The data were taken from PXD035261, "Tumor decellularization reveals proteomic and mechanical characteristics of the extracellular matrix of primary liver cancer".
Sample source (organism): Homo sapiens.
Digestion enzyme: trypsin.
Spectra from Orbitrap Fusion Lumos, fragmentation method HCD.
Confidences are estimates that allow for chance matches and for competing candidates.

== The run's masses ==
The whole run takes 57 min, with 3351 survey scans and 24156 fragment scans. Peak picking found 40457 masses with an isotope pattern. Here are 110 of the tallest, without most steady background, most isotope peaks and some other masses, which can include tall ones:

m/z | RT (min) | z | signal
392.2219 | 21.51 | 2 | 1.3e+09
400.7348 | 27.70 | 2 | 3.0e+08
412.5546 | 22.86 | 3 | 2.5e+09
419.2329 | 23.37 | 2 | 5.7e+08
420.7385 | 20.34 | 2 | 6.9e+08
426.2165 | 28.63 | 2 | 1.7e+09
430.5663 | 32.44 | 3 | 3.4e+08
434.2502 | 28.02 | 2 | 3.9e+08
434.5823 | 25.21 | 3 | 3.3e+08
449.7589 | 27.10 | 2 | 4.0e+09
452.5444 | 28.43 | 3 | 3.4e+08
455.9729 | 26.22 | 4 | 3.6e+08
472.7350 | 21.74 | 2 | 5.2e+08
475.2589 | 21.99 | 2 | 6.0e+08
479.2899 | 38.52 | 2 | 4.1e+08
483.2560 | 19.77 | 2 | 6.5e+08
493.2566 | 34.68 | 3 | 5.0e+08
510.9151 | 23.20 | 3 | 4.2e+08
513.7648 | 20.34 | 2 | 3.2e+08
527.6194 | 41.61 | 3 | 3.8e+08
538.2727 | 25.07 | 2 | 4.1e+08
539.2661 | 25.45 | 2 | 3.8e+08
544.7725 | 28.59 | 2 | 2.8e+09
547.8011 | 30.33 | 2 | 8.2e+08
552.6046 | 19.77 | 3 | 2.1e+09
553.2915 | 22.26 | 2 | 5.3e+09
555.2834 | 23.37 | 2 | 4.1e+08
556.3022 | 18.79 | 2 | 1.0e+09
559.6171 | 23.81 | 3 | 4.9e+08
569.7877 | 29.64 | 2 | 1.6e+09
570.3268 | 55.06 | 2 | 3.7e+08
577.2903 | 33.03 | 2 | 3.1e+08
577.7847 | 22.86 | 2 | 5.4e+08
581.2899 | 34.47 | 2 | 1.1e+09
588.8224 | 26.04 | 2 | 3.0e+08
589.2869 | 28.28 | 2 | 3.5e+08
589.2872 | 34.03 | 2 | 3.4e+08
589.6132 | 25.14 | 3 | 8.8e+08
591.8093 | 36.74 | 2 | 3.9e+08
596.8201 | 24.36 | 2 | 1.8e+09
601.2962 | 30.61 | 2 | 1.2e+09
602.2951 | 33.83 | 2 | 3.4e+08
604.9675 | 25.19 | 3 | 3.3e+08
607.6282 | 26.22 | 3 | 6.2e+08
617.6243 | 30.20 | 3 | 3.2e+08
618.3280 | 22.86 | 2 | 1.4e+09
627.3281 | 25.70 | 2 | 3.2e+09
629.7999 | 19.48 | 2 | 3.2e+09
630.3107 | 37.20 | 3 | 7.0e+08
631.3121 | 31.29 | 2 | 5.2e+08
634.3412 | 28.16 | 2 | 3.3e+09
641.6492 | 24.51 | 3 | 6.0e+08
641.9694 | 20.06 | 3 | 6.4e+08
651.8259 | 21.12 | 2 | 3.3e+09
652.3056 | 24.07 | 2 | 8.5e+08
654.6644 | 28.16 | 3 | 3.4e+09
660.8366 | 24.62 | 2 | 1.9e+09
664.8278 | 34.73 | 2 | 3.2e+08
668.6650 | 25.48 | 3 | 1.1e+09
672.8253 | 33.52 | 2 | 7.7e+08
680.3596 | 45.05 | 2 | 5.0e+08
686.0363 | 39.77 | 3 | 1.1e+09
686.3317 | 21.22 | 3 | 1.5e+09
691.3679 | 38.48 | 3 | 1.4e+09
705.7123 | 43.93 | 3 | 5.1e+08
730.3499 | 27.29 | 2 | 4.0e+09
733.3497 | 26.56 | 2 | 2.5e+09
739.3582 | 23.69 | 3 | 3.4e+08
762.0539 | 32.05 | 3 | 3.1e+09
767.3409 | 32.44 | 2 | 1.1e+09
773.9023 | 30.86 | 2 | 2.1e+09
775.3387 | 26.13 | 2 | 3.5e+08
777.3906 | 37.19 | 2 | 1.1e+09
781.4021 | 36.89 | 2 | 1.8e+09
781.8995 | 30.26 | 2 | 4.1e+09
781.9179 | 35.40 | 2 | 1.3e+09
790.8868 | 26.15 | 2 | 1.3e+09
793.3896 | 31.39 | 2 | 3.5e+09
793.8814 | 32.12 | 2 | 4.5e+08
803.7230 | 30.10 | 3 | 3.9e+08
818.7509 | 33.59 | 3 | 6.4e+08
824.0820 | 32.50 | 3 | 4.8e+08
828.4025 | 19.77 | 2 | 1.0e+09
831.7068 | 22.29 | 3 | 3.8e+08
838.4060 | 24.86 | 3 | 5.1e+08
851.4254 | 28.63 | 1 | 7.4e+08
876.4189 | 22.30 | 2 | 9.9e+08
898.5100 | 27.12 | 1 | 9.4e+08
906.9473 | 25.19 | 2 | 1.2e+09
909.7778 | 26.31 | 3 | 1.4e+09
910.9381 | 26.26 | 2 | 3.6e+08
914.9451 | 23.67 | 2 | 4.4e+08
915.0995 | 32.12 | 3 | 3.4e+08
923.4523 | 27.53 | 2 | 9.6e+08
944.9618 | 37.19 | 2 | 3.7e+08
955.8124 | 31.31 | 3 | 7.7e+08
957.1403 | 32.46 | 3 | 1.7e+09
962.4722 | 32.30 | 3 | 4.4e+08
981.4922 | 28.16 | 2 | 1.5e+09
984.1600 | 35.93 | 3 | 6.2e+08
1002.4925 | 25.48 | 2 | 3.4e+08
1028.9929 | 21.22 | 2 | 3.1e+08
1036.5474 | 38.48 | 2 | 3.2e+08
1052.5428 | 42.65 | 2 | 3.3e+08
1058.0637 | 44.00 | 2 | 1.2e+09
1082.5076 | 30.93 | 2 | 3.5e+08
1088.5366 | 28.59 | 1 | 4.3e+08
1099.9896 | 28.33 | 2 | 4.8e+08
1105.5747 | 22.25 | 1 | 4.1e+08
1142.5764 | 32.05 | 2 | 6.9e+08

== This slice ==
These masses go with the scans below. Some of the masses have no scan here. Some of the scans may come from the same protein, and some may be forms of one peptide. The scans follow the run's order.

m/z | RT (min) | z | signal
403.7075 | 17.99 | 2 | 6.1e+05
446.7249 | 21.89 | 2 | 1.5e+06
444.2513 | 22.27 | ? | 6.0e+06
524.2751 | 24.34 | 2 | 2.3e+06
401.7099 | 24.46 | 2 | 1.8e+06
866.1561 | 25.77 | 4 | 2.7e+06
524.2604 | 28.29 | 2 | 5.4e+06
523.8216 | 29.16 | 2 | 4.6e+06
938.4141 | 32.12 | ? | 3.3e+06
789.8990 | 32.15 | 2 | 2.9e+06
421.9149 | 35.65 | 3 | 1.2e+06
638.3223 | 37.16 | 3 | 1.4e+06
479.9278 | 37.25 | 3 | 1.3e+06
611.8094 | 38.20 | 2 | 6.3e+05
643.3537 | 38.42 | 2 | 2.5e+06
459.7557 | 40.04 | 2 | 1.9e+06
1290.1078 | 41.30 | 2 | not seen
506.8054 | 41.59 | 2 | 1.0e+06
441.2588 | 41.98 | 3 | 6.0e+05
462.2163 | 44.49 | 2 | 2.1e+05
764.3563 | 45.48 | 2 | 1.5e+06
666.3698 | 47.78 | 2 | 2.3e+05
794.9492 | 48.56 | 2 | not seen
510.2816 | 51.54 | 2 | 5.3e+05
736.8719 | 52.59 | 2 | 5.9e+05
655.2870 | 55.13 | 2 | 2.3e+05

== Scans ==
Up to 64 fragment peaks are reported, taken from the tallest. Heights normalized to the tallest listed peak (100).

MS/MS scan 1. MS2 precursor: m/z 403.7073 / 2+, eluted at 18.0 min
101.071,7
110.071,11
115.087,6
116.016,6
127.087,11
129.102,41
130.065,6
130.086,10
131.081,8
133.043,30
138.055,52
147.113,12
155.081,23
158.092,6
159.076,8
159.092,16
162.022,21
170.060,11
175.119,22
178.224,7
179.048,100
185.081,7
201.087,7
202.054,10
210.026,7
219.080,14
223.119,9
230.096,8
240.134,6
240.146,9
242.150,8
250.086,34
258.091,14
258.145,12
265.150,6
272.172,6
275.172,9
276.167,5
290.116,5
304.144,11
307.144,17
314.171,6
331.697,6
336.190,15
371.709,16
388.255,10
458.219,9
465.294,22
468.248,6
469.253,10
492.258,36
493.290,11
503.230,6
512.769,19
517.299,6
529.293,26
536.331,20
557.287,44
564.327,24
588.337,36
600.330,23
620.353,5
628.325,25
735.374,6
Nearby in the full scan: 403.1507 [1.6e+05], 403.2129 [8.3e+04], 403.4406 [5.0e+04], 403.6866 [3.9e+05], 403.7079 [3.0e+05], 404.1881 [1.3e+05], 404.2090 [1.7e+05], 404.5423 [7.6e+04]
Peak identities: 147.113 y1, 275.172 y2, 388.255 y3, 517.299 y4, 588.337 y5, 219.080 b2, 290.116 b3, 129.102 y1-H2O, 130.086 y1-NH3, 258.145 y2-NH3, 101.071 immonium Q
Suggested sequence: SMAELQK (strong)
From: Cilia- and flagella-associated protein 251 (CFAP251, Q8TBY9)

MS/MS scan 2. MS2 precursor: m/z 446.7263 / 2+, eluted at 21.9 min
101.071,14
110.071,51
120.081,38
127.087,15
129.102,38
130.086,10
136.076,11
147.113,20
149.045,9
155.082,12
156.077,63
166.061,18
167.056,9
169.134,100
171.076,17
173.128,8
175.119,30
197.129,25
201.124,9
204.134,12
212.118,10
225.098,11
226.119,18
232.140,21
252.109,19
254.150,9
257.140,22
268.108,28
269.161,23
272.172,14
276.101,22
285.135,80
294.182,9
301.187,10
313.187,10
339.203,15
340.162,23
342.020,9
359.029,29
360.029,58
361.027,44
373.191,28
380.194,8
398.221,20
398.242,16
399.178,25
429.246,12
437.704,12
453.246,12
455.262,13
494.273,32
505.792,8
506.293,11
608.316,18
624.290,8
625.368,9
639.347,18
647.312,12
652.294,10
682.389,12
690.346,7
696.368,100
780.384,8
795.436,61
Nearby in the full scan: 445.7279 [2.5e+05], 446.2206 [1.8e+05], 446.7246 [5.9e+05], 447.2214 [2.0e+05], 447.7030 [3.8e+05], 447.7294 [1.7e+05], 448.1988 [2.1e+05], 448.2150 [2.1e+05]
Peak identities: 156.077 y1, 269.161 y2, 494.273 y4, 608.316 y5, 373.191 y6++, 285.135 b2, 399.178 b3, 624.290 b5, 380.194 y3-NH3, 257.140 a2, 339.203 int(PQI), 340.162 int(NPQ), 453.246 int(NPQI), 101.071 immonium Q, 110.071 immonium H, 120.081 immonium F
Suggested sequence: FHNPQIH (very strong)
From: Cadherin-1 (CDH1, P12830)

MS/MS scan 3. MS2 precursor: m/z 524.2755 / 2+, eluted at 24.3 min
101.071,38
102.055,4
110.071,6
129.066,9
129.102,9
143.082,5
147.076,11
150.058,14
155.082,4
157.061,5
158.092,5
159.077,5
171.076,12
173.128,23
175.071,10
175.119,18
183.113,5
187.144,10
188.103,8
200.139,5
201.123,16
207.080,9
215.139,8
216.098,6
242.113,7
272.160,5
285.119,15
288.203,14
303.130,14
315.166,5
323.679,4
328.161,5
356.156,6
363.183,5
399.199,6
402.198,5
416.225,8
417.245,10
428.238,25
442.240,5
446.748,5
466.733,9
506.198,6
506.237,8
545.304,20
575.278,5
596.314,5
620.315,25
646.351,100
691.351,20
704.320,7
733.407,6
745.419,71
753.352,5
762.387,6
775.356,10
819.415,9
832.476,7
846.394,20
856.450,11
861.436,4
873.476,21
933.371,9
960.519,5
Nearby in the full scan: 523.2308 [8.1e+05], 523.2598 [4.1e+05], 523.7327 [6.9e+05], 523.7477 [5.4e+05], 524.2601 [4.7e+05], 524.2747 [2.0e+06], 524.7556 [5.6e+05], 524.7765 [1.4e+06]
Peak identities: 175.119 y1, 288.203 y2, 417.245 y3, 545.304 y4, 646.351 y5, 323.679 y5++, 745.419 y6, 873.476 y7, 960.519 y8, 175.071 b2, 303.130 b3, 402.198 b4, 158.092 y1-NH3, 315.166 y5-NH3++, 856.450 y7-NH3, 428.238 y7-H2O++, 157.061 b2-H2O, 285.119 b3-H2O, 147.076 a2, 173.128 int(VT-CO), 183.113 int(VT-H2O), 188.103 int(SQ-CO), 201.123 int(VT), 216.098 int(SQ), 101.071 immonium Q, 102.055 immonium E
Suggested sequence: SSQVTQELR (very strong)
From: Apolipoprotein E (APOE, P02649)

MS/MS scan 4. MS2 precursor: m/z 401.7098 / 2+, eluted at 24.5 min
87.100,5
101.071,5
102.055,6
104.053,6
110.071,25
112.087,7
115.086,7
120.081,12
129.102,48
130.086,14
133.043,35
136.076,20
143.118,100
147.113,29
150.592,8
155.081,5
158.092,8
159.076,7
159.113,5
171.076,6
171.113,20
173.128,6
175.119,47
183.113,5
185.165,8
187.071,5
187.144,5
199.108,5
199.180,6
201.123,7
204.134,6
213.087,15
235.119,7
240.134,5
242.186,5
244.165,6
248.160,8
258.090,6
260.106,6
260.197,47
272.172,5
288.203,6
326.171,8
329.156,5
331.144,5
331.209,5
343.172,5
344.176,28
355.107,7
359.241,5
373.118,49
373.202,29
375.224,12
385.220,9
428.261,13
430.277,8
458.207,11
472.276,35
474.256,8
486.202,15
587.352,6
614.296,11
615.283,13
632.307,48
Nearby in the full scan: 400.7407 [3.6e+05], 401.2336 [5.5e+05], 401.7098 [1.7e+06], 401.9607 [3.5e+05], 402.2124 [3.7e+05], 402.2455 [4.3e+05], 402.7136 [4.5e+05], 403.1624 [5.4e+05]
Peak identities: 147.113 y1, 260.197 y2, 375.224 y3, 472.276 y4, 632.307 y5, 171.113 b2, 331.144 b3, 129.102 y1-H2O, 130.086 y1-NH3, 242.186 y2-H2O, 614.296 y5-H2O, 615.283 y5-NH3, 143.118 a2, 326.171 int(PDL), 373.118 int(C[Carbamidomethyl]PD), 486.202 int(C[Carbamidomethyl]PDL), 133.043 immonium C(cam)
Suggested sequence: AVC[Carbamidomethyl]PDLK (very strong)
From: Phosphoglucomutase-1 (PGM1, P36871)

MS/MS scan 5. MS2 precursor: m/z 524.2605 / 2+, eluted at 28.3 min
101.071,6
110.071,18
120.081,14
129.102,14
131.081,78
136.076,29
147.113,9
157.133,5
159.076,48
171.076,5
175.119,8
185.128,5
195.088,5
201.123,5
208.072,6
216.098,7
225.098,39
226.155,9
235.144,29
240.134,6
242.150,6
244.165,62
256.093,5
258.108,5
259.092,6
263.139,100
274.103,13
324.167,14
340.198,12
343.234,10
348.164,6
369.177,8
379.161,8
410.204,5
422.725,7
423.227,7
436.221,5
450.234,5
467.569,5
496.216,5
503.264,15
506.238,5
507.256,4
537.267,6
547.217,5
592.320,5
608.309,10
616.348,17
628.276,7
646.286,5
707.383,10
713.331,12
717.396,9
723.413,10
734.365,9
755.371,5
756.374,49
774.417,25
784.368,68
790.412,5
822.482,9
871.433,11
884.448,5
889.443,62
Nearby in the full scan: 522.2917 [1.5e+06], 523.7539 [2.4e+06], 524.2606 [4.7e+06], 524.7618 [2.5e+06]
Peak identities: 147.113 y1, 244.165 y2, 343.234 y3, 503.264 y4, 616.348 y5, 717.396 y6, 774.417 y7, 889.443 y8, 159.076 b2, 274.103 b3, 129.102 y1-H2O, 226.155 y2-H2O, 871.433 y8-H2O, 436.221 y8-H2O++, 256.093 b3-H2O, 131.081 a2
Suggested sequence: SADGTLC[Carbamidomethyl]VPK (very strong)
From: Epidermal growth factor-like protein 7 (EGFL7, Q9UHF1)

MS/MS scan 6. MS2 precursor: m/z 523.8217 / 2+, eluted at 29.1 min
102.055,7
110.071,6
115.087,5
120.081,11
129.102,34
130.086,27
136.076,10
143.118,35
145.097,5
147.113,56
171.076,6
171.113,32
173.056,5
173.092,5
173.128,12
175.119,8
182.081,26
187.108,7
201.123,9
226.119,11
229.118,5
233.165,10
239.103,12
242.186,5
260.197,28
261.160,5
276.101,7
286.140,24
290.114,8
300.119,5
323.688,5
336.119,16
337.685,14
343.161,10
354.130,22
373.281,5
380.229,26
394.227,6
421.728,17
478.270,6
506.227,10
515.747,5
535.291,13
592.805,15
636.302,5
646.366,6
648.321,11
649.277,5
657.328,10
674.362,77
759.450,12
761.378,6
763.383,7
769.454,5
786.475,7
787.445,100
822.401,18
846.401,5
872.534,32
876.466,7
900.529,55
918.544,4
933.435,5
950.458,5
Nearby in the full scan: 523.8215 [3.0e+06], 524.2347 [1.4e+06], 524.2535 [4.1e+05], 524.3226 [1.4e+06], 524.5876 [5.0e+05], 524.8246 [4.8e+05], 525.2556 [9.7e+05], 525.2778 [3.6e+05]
Peak identities: 147.113 y1, 260.197 y2, 373.281 y3, 261.160 b2, 674.362 b5, 337.685 b5++, 787.445 b6, 394.227 b6++, 900.529 b7, 129.102 y1-H2O, 130.086 y1-NH3, 242.186 y2-H2O, 769.454 y6-NH3, 233.165 a2, 646.366 a5, 759.450 a6, 872.534 a7, 102.055 immonium E, 120.081 immonium F
Suggested sequence: FIRQEIIK (strong)
From: Collagen alpha-1(XVI) chain (COL16A1, Q07092)

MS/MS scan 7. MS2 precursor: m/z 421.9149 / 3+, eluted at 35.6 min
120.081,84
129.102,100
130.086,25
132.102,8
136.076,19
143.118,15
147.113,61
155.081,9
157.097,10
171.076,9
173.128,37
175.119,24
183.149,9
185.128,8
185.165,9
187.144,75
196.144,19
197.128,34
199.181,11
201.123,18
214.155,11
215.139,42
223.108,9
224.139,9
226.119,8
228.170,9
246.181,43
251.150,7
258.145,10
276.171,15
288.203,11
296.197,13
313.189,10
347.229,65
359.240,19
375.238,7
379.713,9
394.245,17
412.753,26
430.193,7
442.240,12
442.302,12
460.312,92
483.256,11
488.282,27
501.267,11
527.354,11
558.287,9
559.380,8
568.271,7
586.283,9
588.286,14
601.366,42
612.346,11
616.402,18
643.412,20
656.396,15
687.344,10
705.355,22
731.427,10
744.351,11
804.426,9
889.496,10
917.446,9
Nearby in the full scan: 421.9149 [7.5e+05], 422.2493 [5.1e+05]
Peak identities: 147.113 y1, 246.181 y2, 347.229 y3, 460.312 y4, 559.380 y5, 616.402 y6, 731.427 y7, 889.496 y9, 276.171 b2, 375.238 b3, 705.355 b7, 804.426 b8, 129.102 y1-H2O, 130.086 y1-NH3, 228.170 y2-H2O, 442.302 y4-H2O, 687.344 b7-H2O, 501.267 b10-NH3++, 258.145 int(VGT), 120.081 immonium F
Suggested sequence: FKVGTDGVITVK (very strong)
From: Cadherin-1 (CDH1, P12830)

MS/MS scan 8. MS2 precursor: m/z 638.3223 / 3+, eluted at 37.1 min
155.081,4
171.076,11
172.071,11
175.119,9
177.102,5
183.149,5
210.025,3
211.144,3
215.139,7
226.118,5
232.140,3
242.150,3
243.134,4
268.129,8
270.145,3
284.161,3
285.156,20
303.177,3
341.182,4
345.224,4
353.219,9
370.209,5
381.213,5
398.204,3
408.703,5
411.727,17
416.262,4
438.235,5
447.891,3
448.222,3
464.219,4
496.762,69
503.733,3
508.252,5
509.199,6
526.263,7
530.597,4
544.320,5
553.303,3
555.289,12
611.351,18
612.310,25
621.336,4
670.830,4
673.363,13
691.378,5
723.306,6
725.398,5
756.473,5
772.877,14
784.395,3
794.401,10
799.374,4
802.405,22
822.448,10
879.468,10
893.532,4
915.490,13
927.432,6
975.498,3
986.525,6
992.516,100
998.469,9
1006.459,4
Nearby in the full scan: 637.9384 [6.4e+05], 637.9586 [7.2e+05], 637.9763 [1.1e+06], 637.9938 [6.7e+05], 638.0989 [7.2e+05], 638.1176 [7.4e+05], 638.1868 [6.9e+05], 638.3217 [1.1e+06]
Peak identities: 175.119 y1, 303.177 y2, 416.262 y3, 544.320 y4, 673.363 y5, 802.405 y6, 915.490 y7, 986.525 y8, 243.134 b2, 799.374 b7, 927.432 b8, 464.219 b8++, 998.469 b9, 784.395 y6-H2O, 215.139 a2
Suggested sequence: LEFHGSQQALEEQLQR (very strong)
From: Probable D-lactate dehydrogenase, mitochondrial (LDHD, Q86WU2)

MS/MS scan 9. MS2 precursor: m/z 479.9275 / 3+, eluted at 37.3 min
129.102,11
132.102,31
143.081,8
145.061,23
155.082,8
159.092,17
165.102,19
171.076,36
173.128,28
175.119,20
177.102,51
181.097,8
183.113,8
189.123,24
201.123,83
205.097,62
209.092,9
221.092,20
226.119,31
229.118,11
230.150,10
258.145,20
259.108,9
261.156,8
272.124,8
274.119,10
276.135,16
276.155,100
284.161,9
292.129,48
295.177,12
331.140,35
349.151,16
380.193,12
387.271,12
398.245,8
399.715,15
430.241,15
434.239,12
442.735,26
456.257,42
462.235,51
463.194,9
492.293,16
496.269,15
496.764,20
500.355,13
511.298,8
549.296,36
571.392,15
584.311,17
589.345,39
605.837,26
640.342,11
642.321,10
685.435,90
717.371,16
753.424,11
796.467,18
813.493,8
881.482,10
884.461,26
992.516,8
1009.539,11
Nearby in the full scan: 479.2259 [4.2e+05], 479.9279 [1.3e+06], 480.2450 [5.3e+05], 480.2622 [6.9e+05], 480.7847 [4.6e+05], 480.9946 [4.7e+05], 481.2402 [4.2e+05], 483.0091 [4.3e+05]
Peak identities: 261.156 y2, 511.298 y4, 640.342 y5, 753.424 y6, 881.482 y7, 1009.539 y8, 229.118 b2, 129.102 y1-H2O, 992.516 y8-NH3, 496.269 y8-H2O++, 496.764 y8-NH3++, 201.123 a2
Suggested sequence: DLTVQQIEHLNK (strong) or EPLWIRPDAPSR isolated at M+1 (very weak)
From: UTP--glucose-1-phosphate uridylyltransferase (UGP2, Q16851)

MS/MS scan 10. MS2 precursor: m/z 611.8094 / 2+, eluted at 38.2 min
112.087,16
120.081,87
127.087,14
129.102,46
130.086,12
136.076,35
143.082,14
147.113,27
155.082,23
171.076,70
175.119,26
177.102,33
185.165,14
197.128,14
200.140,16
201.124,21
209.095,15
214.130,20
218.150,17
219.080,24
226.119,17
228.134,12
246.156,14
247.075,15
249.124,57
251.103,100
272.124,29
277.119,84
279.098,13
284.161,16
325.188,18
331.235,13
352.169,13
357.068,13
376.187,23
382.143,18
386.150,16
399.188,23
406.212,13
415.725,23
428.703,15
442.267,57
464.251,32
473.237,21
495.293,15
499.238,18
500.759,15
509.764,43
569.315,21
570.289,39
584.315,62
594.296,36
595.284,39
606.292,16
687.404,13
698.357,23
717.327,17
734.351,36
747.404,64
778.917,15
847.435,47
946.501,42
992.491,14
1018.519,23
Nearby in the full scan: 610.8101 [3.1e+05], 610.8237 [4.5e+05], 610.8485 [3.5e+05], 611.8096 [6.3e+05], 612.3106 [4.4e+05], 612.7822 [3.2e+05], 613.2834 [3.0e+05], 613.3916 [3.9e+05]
Peak identities: 147.113 y1, 406.212 y3, 606.292 y5, 734.351 y6, 847.435 y7, 946.501 y8, 277.119 b2, 376.187 b3, 129.102 y1-H2O, 130.086 y1-NH3, 717.327 y6-NH3, 249.124 a2, 120.081 immonium F
Suggested sequence: FEVIQEAMQK (very strong)
From: Glycogen debranching enzyme (AGL, P35573)

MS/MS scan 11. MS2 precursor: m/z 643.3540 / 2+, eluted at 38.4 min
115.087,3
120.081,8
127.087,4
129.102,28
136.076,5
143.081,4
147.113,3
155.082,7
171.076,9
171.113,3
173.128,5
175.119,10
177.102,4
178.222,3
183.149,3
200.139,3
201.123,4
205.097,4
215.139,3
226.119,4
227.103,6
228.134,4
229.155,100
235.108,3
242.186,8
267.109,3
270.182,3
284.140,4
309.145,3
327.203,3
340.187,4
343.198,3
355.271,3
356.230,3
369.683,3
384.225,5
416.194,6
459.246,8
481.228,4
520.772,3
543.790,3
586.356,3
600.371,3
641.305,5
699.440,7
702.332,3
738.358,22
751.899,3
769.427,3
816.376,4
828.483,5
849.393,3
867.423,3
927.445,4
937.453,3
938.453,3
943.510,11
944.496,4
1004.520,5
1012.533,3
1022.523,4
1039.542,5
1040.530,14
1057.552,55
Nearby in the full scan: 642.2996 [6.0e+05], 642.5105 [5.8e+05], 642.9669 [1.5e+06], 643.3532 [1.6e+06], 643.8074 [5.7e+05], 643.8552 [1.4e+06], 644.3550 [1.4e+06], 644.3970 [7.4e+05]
Peak identities: 229.155 y2, 343.198 y3, 242.186 b2, 355.271 b3, 600.371 b6, 699.440 b7, 828.483 b8, 943.510 b9, 1057.552 b10, 1039.542 b10-H2O, 1040.530 b10-NH3, 520.772 b10-NH3++, 171.113 int(IG), 173.128 int(TV-CO), 201.123 int(TV)
Suggested sequence: IKIGSTVEDNPL (very strong)
From: Mast cell carboxypeptidase A (CPA3, P15088)

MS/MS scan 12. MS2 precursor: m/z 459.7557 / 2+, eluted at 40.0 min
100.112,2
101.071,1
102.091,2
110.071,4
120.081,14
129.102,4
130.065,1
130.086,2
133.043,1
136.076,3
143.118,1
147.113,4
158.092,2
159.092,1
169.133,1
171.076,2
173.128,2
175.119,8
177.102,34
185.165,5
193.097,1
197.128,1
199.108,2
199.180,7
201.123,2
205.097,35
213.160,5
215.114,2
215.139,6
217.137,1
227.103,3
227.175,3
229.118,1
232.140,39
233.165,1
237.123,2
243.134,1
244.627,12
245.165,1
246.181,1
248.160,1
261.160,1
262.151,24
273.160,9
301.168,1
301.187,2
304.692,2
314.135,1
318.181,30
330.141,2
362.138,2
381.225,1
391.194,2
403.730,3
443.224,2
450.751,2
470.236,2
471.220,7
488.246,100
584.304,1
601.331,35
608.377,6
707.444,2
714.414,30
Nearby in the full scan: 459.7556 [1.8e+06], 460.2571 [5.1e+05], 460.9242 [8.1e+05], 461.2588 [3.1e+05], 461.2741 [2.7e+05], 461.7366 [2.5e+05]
Peak identities: 175.119 y1, 262.151 y2, 391.194 y3, 488.246 y4, 244.627 y4++, 601.331 y5, 301.168 y5++, 714.414 y6, 205.097 b2, 318.181 b3, 158.092 y1-NH3, 470.236 y4-H2O, 471.220 y4-NH3, 584.304 y5-NH3, 177.102 a2, 450.751 parent-H2O++, 199.108 int(PE-CO), 199.180 int(LL-CO), 227.103 int(PE), 227.175 int(LL), 233.165 int(FL-CO), 261.160 int(FL), 314.135 int(PES), 120.081 immonium F
Suggested sequence: GFLLPESR (very strong)
From: Mast cell carboxypeptidase A (CPA3, P15088)

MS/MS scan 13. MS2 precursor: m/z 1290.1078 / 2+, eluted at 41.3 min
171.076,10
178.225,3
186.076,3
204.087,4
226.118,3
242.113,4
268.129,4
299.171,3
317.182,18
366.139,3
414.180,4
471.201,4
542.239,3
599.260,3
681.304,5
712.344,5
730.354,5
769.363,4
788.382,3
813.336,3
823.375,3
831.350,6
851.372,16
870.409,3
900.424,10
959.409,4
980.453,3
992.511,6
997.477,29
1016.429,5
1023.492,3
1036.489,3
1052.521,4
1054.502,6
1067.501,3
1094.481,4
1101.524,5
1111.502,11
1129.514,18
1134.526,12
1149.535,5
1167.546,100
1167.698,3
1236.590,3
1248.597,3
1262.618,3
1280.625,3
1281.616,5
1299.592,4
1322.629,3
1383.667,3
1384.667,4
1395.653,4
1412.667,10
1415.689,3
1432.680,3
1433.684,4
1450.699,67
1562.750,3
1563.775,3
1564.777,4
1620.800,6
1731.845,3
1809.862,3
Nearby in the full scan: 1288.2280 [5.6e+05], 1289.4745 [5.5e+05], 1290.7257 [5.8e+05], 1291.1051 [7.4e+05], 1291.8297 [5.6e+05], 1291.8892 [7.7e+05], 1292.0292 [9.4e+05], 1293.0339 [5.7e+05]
Peak identities: 317.182 y3, 730.354 y7, 900.424 y9, 997.477 y10, 1054.502 y11, 1167.546 y12, 1280.625 y13, 1450.699 y15, 1563.775 y16, 1620.800 y17, 831.350 b9, 959.409 b10, 1016.429 b11, 1129.514 b12, 1299.592 b14, 1412.667 b15, 299.171 y3-H2O, 980.453 y10-NH3, 1433.684 y15-NH3, 1731.845 y18-NH3, 1101.524 y23-NH3++, 813.336 b9-H2O, 1111.502 b12-H2O, 1384.667 a15, 171.076 int(P[Oxidation]G), 242.113 int(QP[Oxidation]), 268.129 int(P[Oxidation]GP), 414.180 int(PMGQ), 542.239 int(PMGQQ), 599.260 int(PMGQQG), 1564.777 y16 13C
Suggested sequence: MGATGPMGQQGIP[Oxidation]GIP[Oxidation]GPP[Oxidation]GPMGQP[Oxidation]GK (weak)
From: Collagen alpha-1(XVI) chain (COL16A1, Q07092), if the peptide is right

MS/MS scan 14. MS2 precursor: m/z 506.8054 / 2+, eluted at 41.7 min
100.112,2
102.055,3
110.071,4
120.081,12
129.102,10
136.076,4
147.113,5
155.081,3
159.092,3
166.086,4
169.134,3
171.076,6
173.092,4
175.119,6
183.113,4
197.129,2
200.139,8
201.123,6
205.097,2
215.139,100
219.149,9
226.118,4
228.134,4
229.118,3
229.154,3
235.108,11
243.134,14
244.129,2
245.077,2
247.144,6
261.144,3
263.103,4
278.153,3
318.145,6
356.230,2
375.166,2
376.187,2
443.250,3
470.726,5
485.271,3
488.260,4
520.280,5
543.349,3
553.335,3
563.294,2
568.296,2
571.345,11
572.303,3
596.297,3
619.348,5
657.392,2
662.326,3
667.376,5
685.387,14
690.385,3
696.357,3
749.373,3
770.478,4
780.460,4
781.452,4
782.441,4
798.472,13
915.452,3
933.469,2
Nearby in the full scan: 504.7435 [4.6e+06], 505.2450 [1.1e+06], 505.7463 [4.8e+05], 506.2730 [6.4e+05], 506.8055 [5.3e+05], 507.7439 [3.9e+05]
Peak identities: 215.139 y2, 228.134 b2, 356.230 b3, 485.271 b4, 572.303 b5, 685.387 b6, 798.472 b7, 197.129 y2-H2O, 667.376 b6-H2O, 780.460 b7-H2O, 781.452 b7-NH3, 200.139 a2, 657.392 a6, 770.478 a7, 183.113 int(SL-H2O), 201.123 int(SL), 443.250 int(ESLL), 102.055 immonium E
Suggested sequence: INKESLLPV (very strong)
From: UTP--glucose-1-phosphate uridylyltransferase (UGP2, Q16851)

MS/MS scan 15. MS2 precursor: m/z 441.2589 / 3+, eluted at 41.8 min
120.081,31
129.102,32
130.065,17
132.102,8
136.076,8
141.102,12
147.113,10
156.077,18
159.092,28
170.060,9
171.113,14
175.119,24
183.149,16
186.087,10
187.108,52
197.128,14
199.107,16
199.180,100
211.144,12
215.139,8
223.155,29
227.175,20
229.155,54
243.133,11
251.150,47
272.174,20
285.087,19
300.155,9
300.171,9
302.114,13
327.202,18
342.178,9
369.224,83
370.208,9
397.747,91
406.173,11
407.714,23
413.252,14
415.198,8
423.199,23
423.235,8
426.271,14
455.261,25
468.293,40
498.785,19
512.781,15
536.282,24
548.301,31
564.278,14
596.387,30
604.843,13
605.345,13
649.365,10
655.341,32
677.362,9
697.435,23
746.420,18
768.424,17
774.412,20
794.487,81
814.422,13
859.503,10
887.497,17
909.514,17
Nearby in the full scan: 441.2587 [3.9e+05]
Peak identities: 175.119 y1, 272.174 y2, 369.224 y3, 468.293 y4, 596.387 y5, 697.435 y6, 794.487 y7, 397.747 y7++, 909.514 y8, 455.261 y8++, 548.301 y9++, 604.843 y10++, 227.175 b2, 413.252 b3, 199.180 a2, 171.113 int(PT-CO), 197.128 int(VP), 199.107 int(PT), 300.171 int(LW), 302.114 int(WD), 327.202 int(PTK), 415.198 int(LWD), 426.271 int(PTKV), 159.092 immonium W, 605.345 y10++ 13C
Suggested sequence: LLWDPTKVPPR (very strong)
From: Flavin reductase (NADPH) (BLVRB, P30043)

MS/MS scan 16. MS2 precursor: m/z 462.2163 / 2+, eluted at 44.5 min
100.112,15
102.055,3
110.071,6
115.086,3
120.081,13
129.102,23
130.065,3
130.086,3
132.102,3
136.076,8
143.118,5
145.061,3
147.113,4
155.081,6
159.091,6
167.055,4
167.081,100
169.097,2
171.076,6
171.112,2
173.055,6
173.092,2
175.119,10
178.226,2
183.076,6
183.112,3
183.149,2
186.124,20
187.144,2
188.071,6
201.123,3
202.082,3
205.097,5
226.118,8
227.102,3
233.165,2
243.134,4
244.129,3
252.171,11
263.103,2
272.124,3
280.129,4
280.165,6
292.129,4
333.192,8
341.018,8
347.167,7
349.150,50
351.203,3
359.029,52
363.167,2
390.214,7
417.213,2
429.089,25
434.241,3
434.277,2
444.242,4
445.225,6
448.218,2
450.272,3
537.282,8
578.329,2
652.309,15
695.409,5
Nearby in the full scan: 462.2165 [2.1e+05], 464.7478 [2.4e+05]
Peak identities: 205.097 y1, 333.192 y2, 390.214 y3, 537.282 y4, 652.309 y5, 173.055 b2, 272.124 b3, 145.061 a2, 244.129 a3, 120.081 immonium F, 159.091 immonium W
Suggested sequence: DGVDFGKW (strong)
From: Fructose-bisphosphate aldolase B (ALDOB, P05062)

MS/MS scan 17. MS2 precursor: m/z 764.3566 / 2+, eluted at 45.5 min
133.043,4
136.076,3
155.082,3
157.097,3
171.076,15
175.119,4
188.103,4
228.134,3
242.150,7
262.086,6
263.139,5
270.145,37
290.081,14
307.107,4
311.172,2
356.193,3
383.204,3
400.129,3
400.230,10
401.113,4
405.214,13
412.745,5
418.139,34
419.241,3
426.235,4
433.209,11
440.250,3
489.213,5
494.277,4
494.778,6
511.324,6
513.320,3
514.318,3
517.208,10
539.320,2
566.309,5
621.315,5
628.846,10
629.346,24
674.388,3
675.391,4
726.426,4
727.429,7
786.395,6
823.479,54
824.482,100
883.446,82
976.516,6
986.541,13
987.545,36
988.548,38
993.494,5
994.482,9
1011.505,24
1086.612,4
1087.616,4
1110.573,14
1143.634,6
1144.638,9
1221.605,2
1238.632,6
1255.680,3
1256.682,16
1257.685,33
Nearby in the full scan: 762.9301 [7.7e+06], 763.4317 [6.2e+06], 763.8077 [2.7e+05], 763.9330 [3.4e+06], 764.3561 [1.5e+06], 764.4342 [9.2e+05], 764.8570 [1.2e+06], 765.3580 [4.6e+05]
Peak identities: 263.139 y2, 419.241 y3, 566.309 y4, 786.395 y6, 883.446 y7, 1011.505 y8, 1110.573 y9, 1238.632 y10, 290.081 b2, 418.139 b3, 517.208 b4, 994.482 y8-NH3, 1221.605 y10-NH3, 400.129 b3-H2O, 401.113 b3-NH3, 133.043 a1, 262.086 a2, 489.213 a4, 356.193 int(QVQ), 621.315 int(PGYFR), 136.076 immonium Y
Suggested sequence: C[Carbamidomethyl]EQVQPGYFRPF (very strong)
From: Laminin subunit beta-2 (LAMB2, P55268)

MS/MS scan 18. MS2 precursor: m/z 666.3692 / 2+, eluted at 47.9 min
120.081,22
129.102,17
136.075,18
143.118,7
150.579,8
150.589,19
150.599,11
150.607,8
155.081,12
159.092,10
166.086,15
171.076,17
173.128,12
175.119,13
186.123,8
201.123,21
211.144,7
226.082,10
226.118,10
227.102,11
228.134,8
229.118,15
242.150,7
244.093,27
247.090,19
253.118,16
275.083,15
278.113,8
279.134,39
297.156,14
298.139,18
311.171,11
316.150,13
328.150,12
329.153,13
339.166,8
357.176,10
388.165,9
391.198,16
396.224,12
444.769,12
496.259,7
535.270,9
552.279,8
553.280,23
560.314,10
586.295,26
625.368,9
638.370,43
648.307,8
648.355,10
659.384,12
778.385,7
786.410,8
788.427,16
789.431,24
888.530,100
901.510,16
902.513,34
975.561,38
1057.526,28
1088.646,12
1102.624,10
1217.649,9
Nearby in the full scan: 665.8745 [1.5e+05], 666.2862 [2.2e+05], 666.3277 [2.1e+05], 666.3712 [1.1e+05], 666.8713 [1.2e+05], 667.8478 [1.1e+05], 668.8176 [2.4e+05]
Peak identities: 175.119 y1, 888.530 y8, 444.769 y8++, 975.561 y9, 1088.646 y10, 244.093 b2, 357.176 b3, 226.082 b2-H2O, 339.166 b3-H2O, 120.081 immonium F
Suggested sequence: ENLSPGSVIIFR (moderate)
From: Glycogen debranching enzyme (AGL, P35573), if the peptide is right

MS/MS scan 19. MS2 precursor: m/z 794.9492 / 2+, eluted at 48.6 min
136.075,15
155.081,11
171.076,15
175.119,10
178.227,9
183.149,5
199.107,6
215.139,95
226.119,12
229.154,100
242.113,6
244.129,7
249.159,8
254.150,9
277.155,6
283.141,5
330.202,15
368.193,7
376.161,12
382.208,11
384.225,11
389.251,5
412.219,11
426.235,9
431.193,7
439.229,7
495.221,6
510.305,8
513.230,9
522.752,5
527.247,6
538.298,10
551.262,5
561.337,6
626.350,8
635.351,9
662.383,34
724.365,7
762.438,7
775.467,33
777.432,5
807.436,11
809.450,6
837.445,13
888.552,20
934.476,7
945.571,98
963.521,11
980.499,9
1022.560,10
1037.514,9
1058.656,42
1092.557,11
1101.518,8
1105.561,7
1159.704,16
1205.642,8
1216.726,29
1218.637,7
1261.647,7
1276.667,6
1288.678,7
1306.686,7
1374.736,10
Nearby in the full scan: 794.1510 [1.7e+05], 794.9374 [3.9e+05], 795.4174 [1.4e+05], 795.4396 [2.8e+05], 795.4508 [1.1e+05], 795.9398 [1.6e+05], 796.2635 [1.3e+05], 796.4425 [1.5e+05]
Peak identities: 175.119 y1, 389.251 y3, 561.337 y5, 662.383 y6, 775.467 y7, 888.552 y8, 945.571 y9, 1058.656 y10, 1159.704 y11, 1216.726 y12, 244.129 b3, 226.119 b3-H2O, 513.230 b6-H2O
Suggested sequence: VGSEGTLGLITATTLR (very strong)
From: Probable D-lactate dehydrogenase, mitochondrial (LDHD, Q86WU2)

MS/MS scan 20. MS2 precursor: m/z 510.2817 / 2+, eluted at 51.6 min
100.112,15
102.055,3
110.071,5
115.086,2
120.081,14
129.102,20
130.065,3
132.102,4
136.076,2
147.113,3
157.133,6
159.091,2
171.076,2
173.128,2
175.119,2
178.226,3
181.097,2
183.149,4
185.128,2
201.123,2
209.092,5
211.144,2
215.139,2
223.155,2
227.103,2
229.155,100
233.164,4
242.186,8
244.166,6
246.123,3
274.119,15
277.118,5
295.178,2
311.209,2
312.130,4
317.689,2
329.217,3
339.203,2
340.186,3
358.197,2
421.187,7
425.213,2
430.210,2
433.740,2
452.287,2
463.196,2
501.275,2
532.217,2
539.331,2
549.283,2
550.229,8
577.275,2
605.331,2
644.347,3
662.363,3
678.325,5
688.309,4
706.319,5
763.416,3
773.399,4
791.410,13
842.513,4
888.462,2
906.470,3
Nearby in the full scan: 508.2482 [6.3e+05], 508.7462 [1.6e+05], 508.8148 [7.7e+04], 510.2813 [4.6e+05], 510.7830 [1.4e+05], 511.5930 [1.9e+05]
Peak identities: 132.102 y1, 229.155 y2, 358.197 y3, 906.470 y7, 242.186 b2, 329.217 b3, 662.363 b5, 791.410 b6, 888.462 b7, 211.144 y2-H2O, 340.186 y3-H2O, 311.209 b3-H2O, 773.399 b6-H2O, 763.416 a6, 501.275 parent-H2O++, 209.092 int(EP-H2O), 227.103 int(EP), 246.123 int(SW-CO), 274.119 int(SW), 277.118 int(FE), 421.187 int(SWF), 463.196 int(WFE), 549.283 int(KSWF), 550.229 int(SWFE), 102.055 immonium E, 120.081 immonium F, 159.091 immonium W
Suggested sequence: LKSWFEPL (very strong)
From: Apolipoprotein E (APOE, P02649)

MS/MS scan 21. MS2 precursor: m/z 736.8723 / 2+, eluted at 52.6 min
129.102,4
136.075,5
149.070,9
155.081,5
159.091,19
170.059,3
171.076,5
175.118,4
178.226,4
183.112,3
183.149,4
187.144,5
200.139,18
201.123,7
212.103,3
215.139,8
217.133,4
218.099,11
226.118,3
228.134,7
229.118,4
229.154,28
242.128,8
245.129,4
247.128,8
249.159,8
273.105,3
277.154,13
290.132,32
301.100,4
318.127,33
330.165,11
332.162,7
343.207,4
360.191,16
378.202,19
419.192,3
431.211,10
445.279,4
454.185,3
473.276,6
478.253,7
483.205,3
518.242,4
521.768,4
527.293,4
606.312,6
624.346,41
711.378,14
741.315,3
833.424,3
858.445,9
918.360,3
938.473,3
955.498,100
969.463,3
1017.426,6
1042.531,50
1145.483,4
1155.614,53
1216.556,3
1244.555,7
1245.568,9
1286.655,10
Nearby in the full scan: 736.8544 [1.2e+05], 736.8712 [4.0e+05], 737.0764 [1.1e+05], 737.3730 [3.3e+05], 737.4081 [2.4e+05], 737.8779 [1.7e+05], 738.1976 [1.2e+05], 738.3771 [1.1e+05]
Peak identities: 175.118 y1, 343.207 y3, 527.293 y5, 624.346 y6, 711.378 y7, 858.445 y8, 955.498 y9, 478.253 y9++, 1042.531 y10, 521.768 y10++, 1155.614 y11, 1286.655 y12, 318.127 b2, 431.211 b3, 518.242 b4, 938.473 y9-NH3, 290.132 a2, 183.112 int(LS-H2O), 201.123 int(LS), 217.133 int(PF-CO), 245.129 int(PF), 332.162 int(MLS), 419.192 int(SPFS), 159.091 immonium W
Suggested sequence: WMLSPFSPPSPAR (very strong)
From: Proteoglycan 4 (PRG4, Q92954)

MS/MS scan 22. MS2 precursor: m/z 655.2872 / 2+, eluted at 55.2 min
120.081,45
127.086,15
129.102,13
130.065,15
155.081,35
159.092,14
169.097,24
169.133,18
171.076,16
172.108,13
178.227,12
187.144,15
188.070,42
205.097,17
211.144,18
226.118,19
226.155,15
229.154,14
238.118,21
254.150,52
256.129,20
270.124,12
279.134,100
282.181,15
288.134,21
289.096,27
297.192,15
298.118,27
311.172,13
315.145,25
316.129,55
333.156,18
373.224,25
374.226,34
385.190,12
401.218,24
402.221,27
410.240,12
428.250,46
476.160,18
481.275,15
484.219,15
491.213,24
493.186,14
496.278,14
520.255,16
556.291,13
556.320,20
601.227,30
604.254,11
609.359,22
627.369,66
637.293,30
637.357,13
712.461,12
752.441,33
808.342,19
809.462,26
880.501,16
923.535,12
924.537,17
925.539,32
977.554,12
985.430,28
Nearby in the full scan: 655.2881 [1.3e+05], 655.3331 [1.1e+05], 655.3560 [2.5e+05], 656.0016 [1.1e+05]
Peak identities: 205.097 y1, 333.156 y2, 493.186 y3, 808.342 y6, 316.129 b2, 315.145 y2-H2O, 476.160 y3-NH3, 298.118 b2-H2O, 484.219 b4-H2O, 288.134 a2, 120.081 immonium F, 159.092 immonium W
Suggested sequence: EWVSPAFC[Carbamidomethyl]QW (very strong)
From: Mast cell carboxypeptidase A (CPA3, P15088)

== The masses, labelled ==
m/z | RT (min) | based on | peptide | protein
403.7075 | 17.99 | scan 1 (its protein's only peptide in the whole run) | SMAELQK | CFAP251 (rests on one peptide)
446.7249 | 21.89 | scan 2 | FHNPQIH | CDH1
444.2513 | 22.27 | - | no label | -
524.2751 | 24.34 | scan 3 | SSQVTQELR | APOE
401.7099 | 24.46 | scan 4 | AVC[Carbamidomethyl]PDLK | PGM1
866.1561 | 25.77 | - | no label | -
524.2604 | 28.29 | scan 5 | SADGTLC[Carbamidomethyl]VPK | EGFL7
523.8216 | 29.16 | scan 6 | FIRQEIIK | COL16A1
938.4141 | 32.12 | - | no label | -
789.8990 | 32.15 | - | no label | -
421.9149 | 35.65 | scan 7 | FKVGTDGVITVK | CDH1
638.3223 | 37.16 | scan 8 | LEFHGSQQALEEQLQR | LDHD
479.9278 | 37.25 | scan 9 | DLTVQQIEHLNK | UGP2
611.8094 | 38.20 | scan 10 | FEVIQEAMQK | AGL
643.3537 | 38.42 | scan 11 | IKIGSTVEDNPL | CPA3
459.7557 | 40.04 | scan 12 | GFLLPESR | CPA3
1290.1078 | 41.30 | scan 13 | MGATGPMGQQGIP[Oxidation]GIP[Oxidation]GPP[Oxidation]GPMGQP[Oxidation]GK (only a guess) | COL16A1, if the peptide is right
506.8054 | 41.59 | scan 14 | INKESLLPV | UGP2
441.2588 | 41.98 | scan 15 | LLWDPTKVPPR | BLVRB
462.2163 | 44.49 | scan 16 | DGVDFGKW | ALDOB
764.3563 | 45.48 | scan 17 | C[Carbamidomethyl]EQVQPGYFRPF | LAMB2
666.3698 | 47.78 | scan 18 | ENLSPGSVIIFR (uncertain) | AGL, if the peptide is right
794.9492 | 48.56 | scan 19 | VGSEGTLGLITATTLR | LDHD
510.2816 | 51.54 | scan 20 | LKSWFEPL | APOE
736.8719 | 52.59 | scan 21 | WMLSPFSPPSPAR | PRG4
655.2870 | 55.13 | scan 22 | EWVSPAFC[Carbamidomethyl]QW | CPA3

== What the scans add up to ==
- Scans 2 and 7: 2 peptides of Cadherin-1 (CDH1, P12830). These scans cover residues 75-86 and 91-97 of its 882 residues.
- Scans 3 and 20: 2 peptides of Apolipoprotein E (APOE, P02649). These scans cover residues 71-79 and 279-286 of its 317 residues.
- Scans 8 and 19: 2 peptides of Probable D-lactate dehydrogenase, mitochondrial (LDHD, Q86WU2). These scans cover residues 246-261 and 326-341 of its 507 residues.
- Scans 9 and 14: 2 peptides of UTP--glucose-1-phosphate uridylyltransferase (UGP2, Q16851). These scans cover residues 140-151 and 196-204 of its 508 residues.
- Scans 11, 12 and 22: 3 peptides of Mast cell carboxypeptidase A (CPA3, P15088). These scans cover residues 143-154, 179-188 and 386-393 of its 417 residues.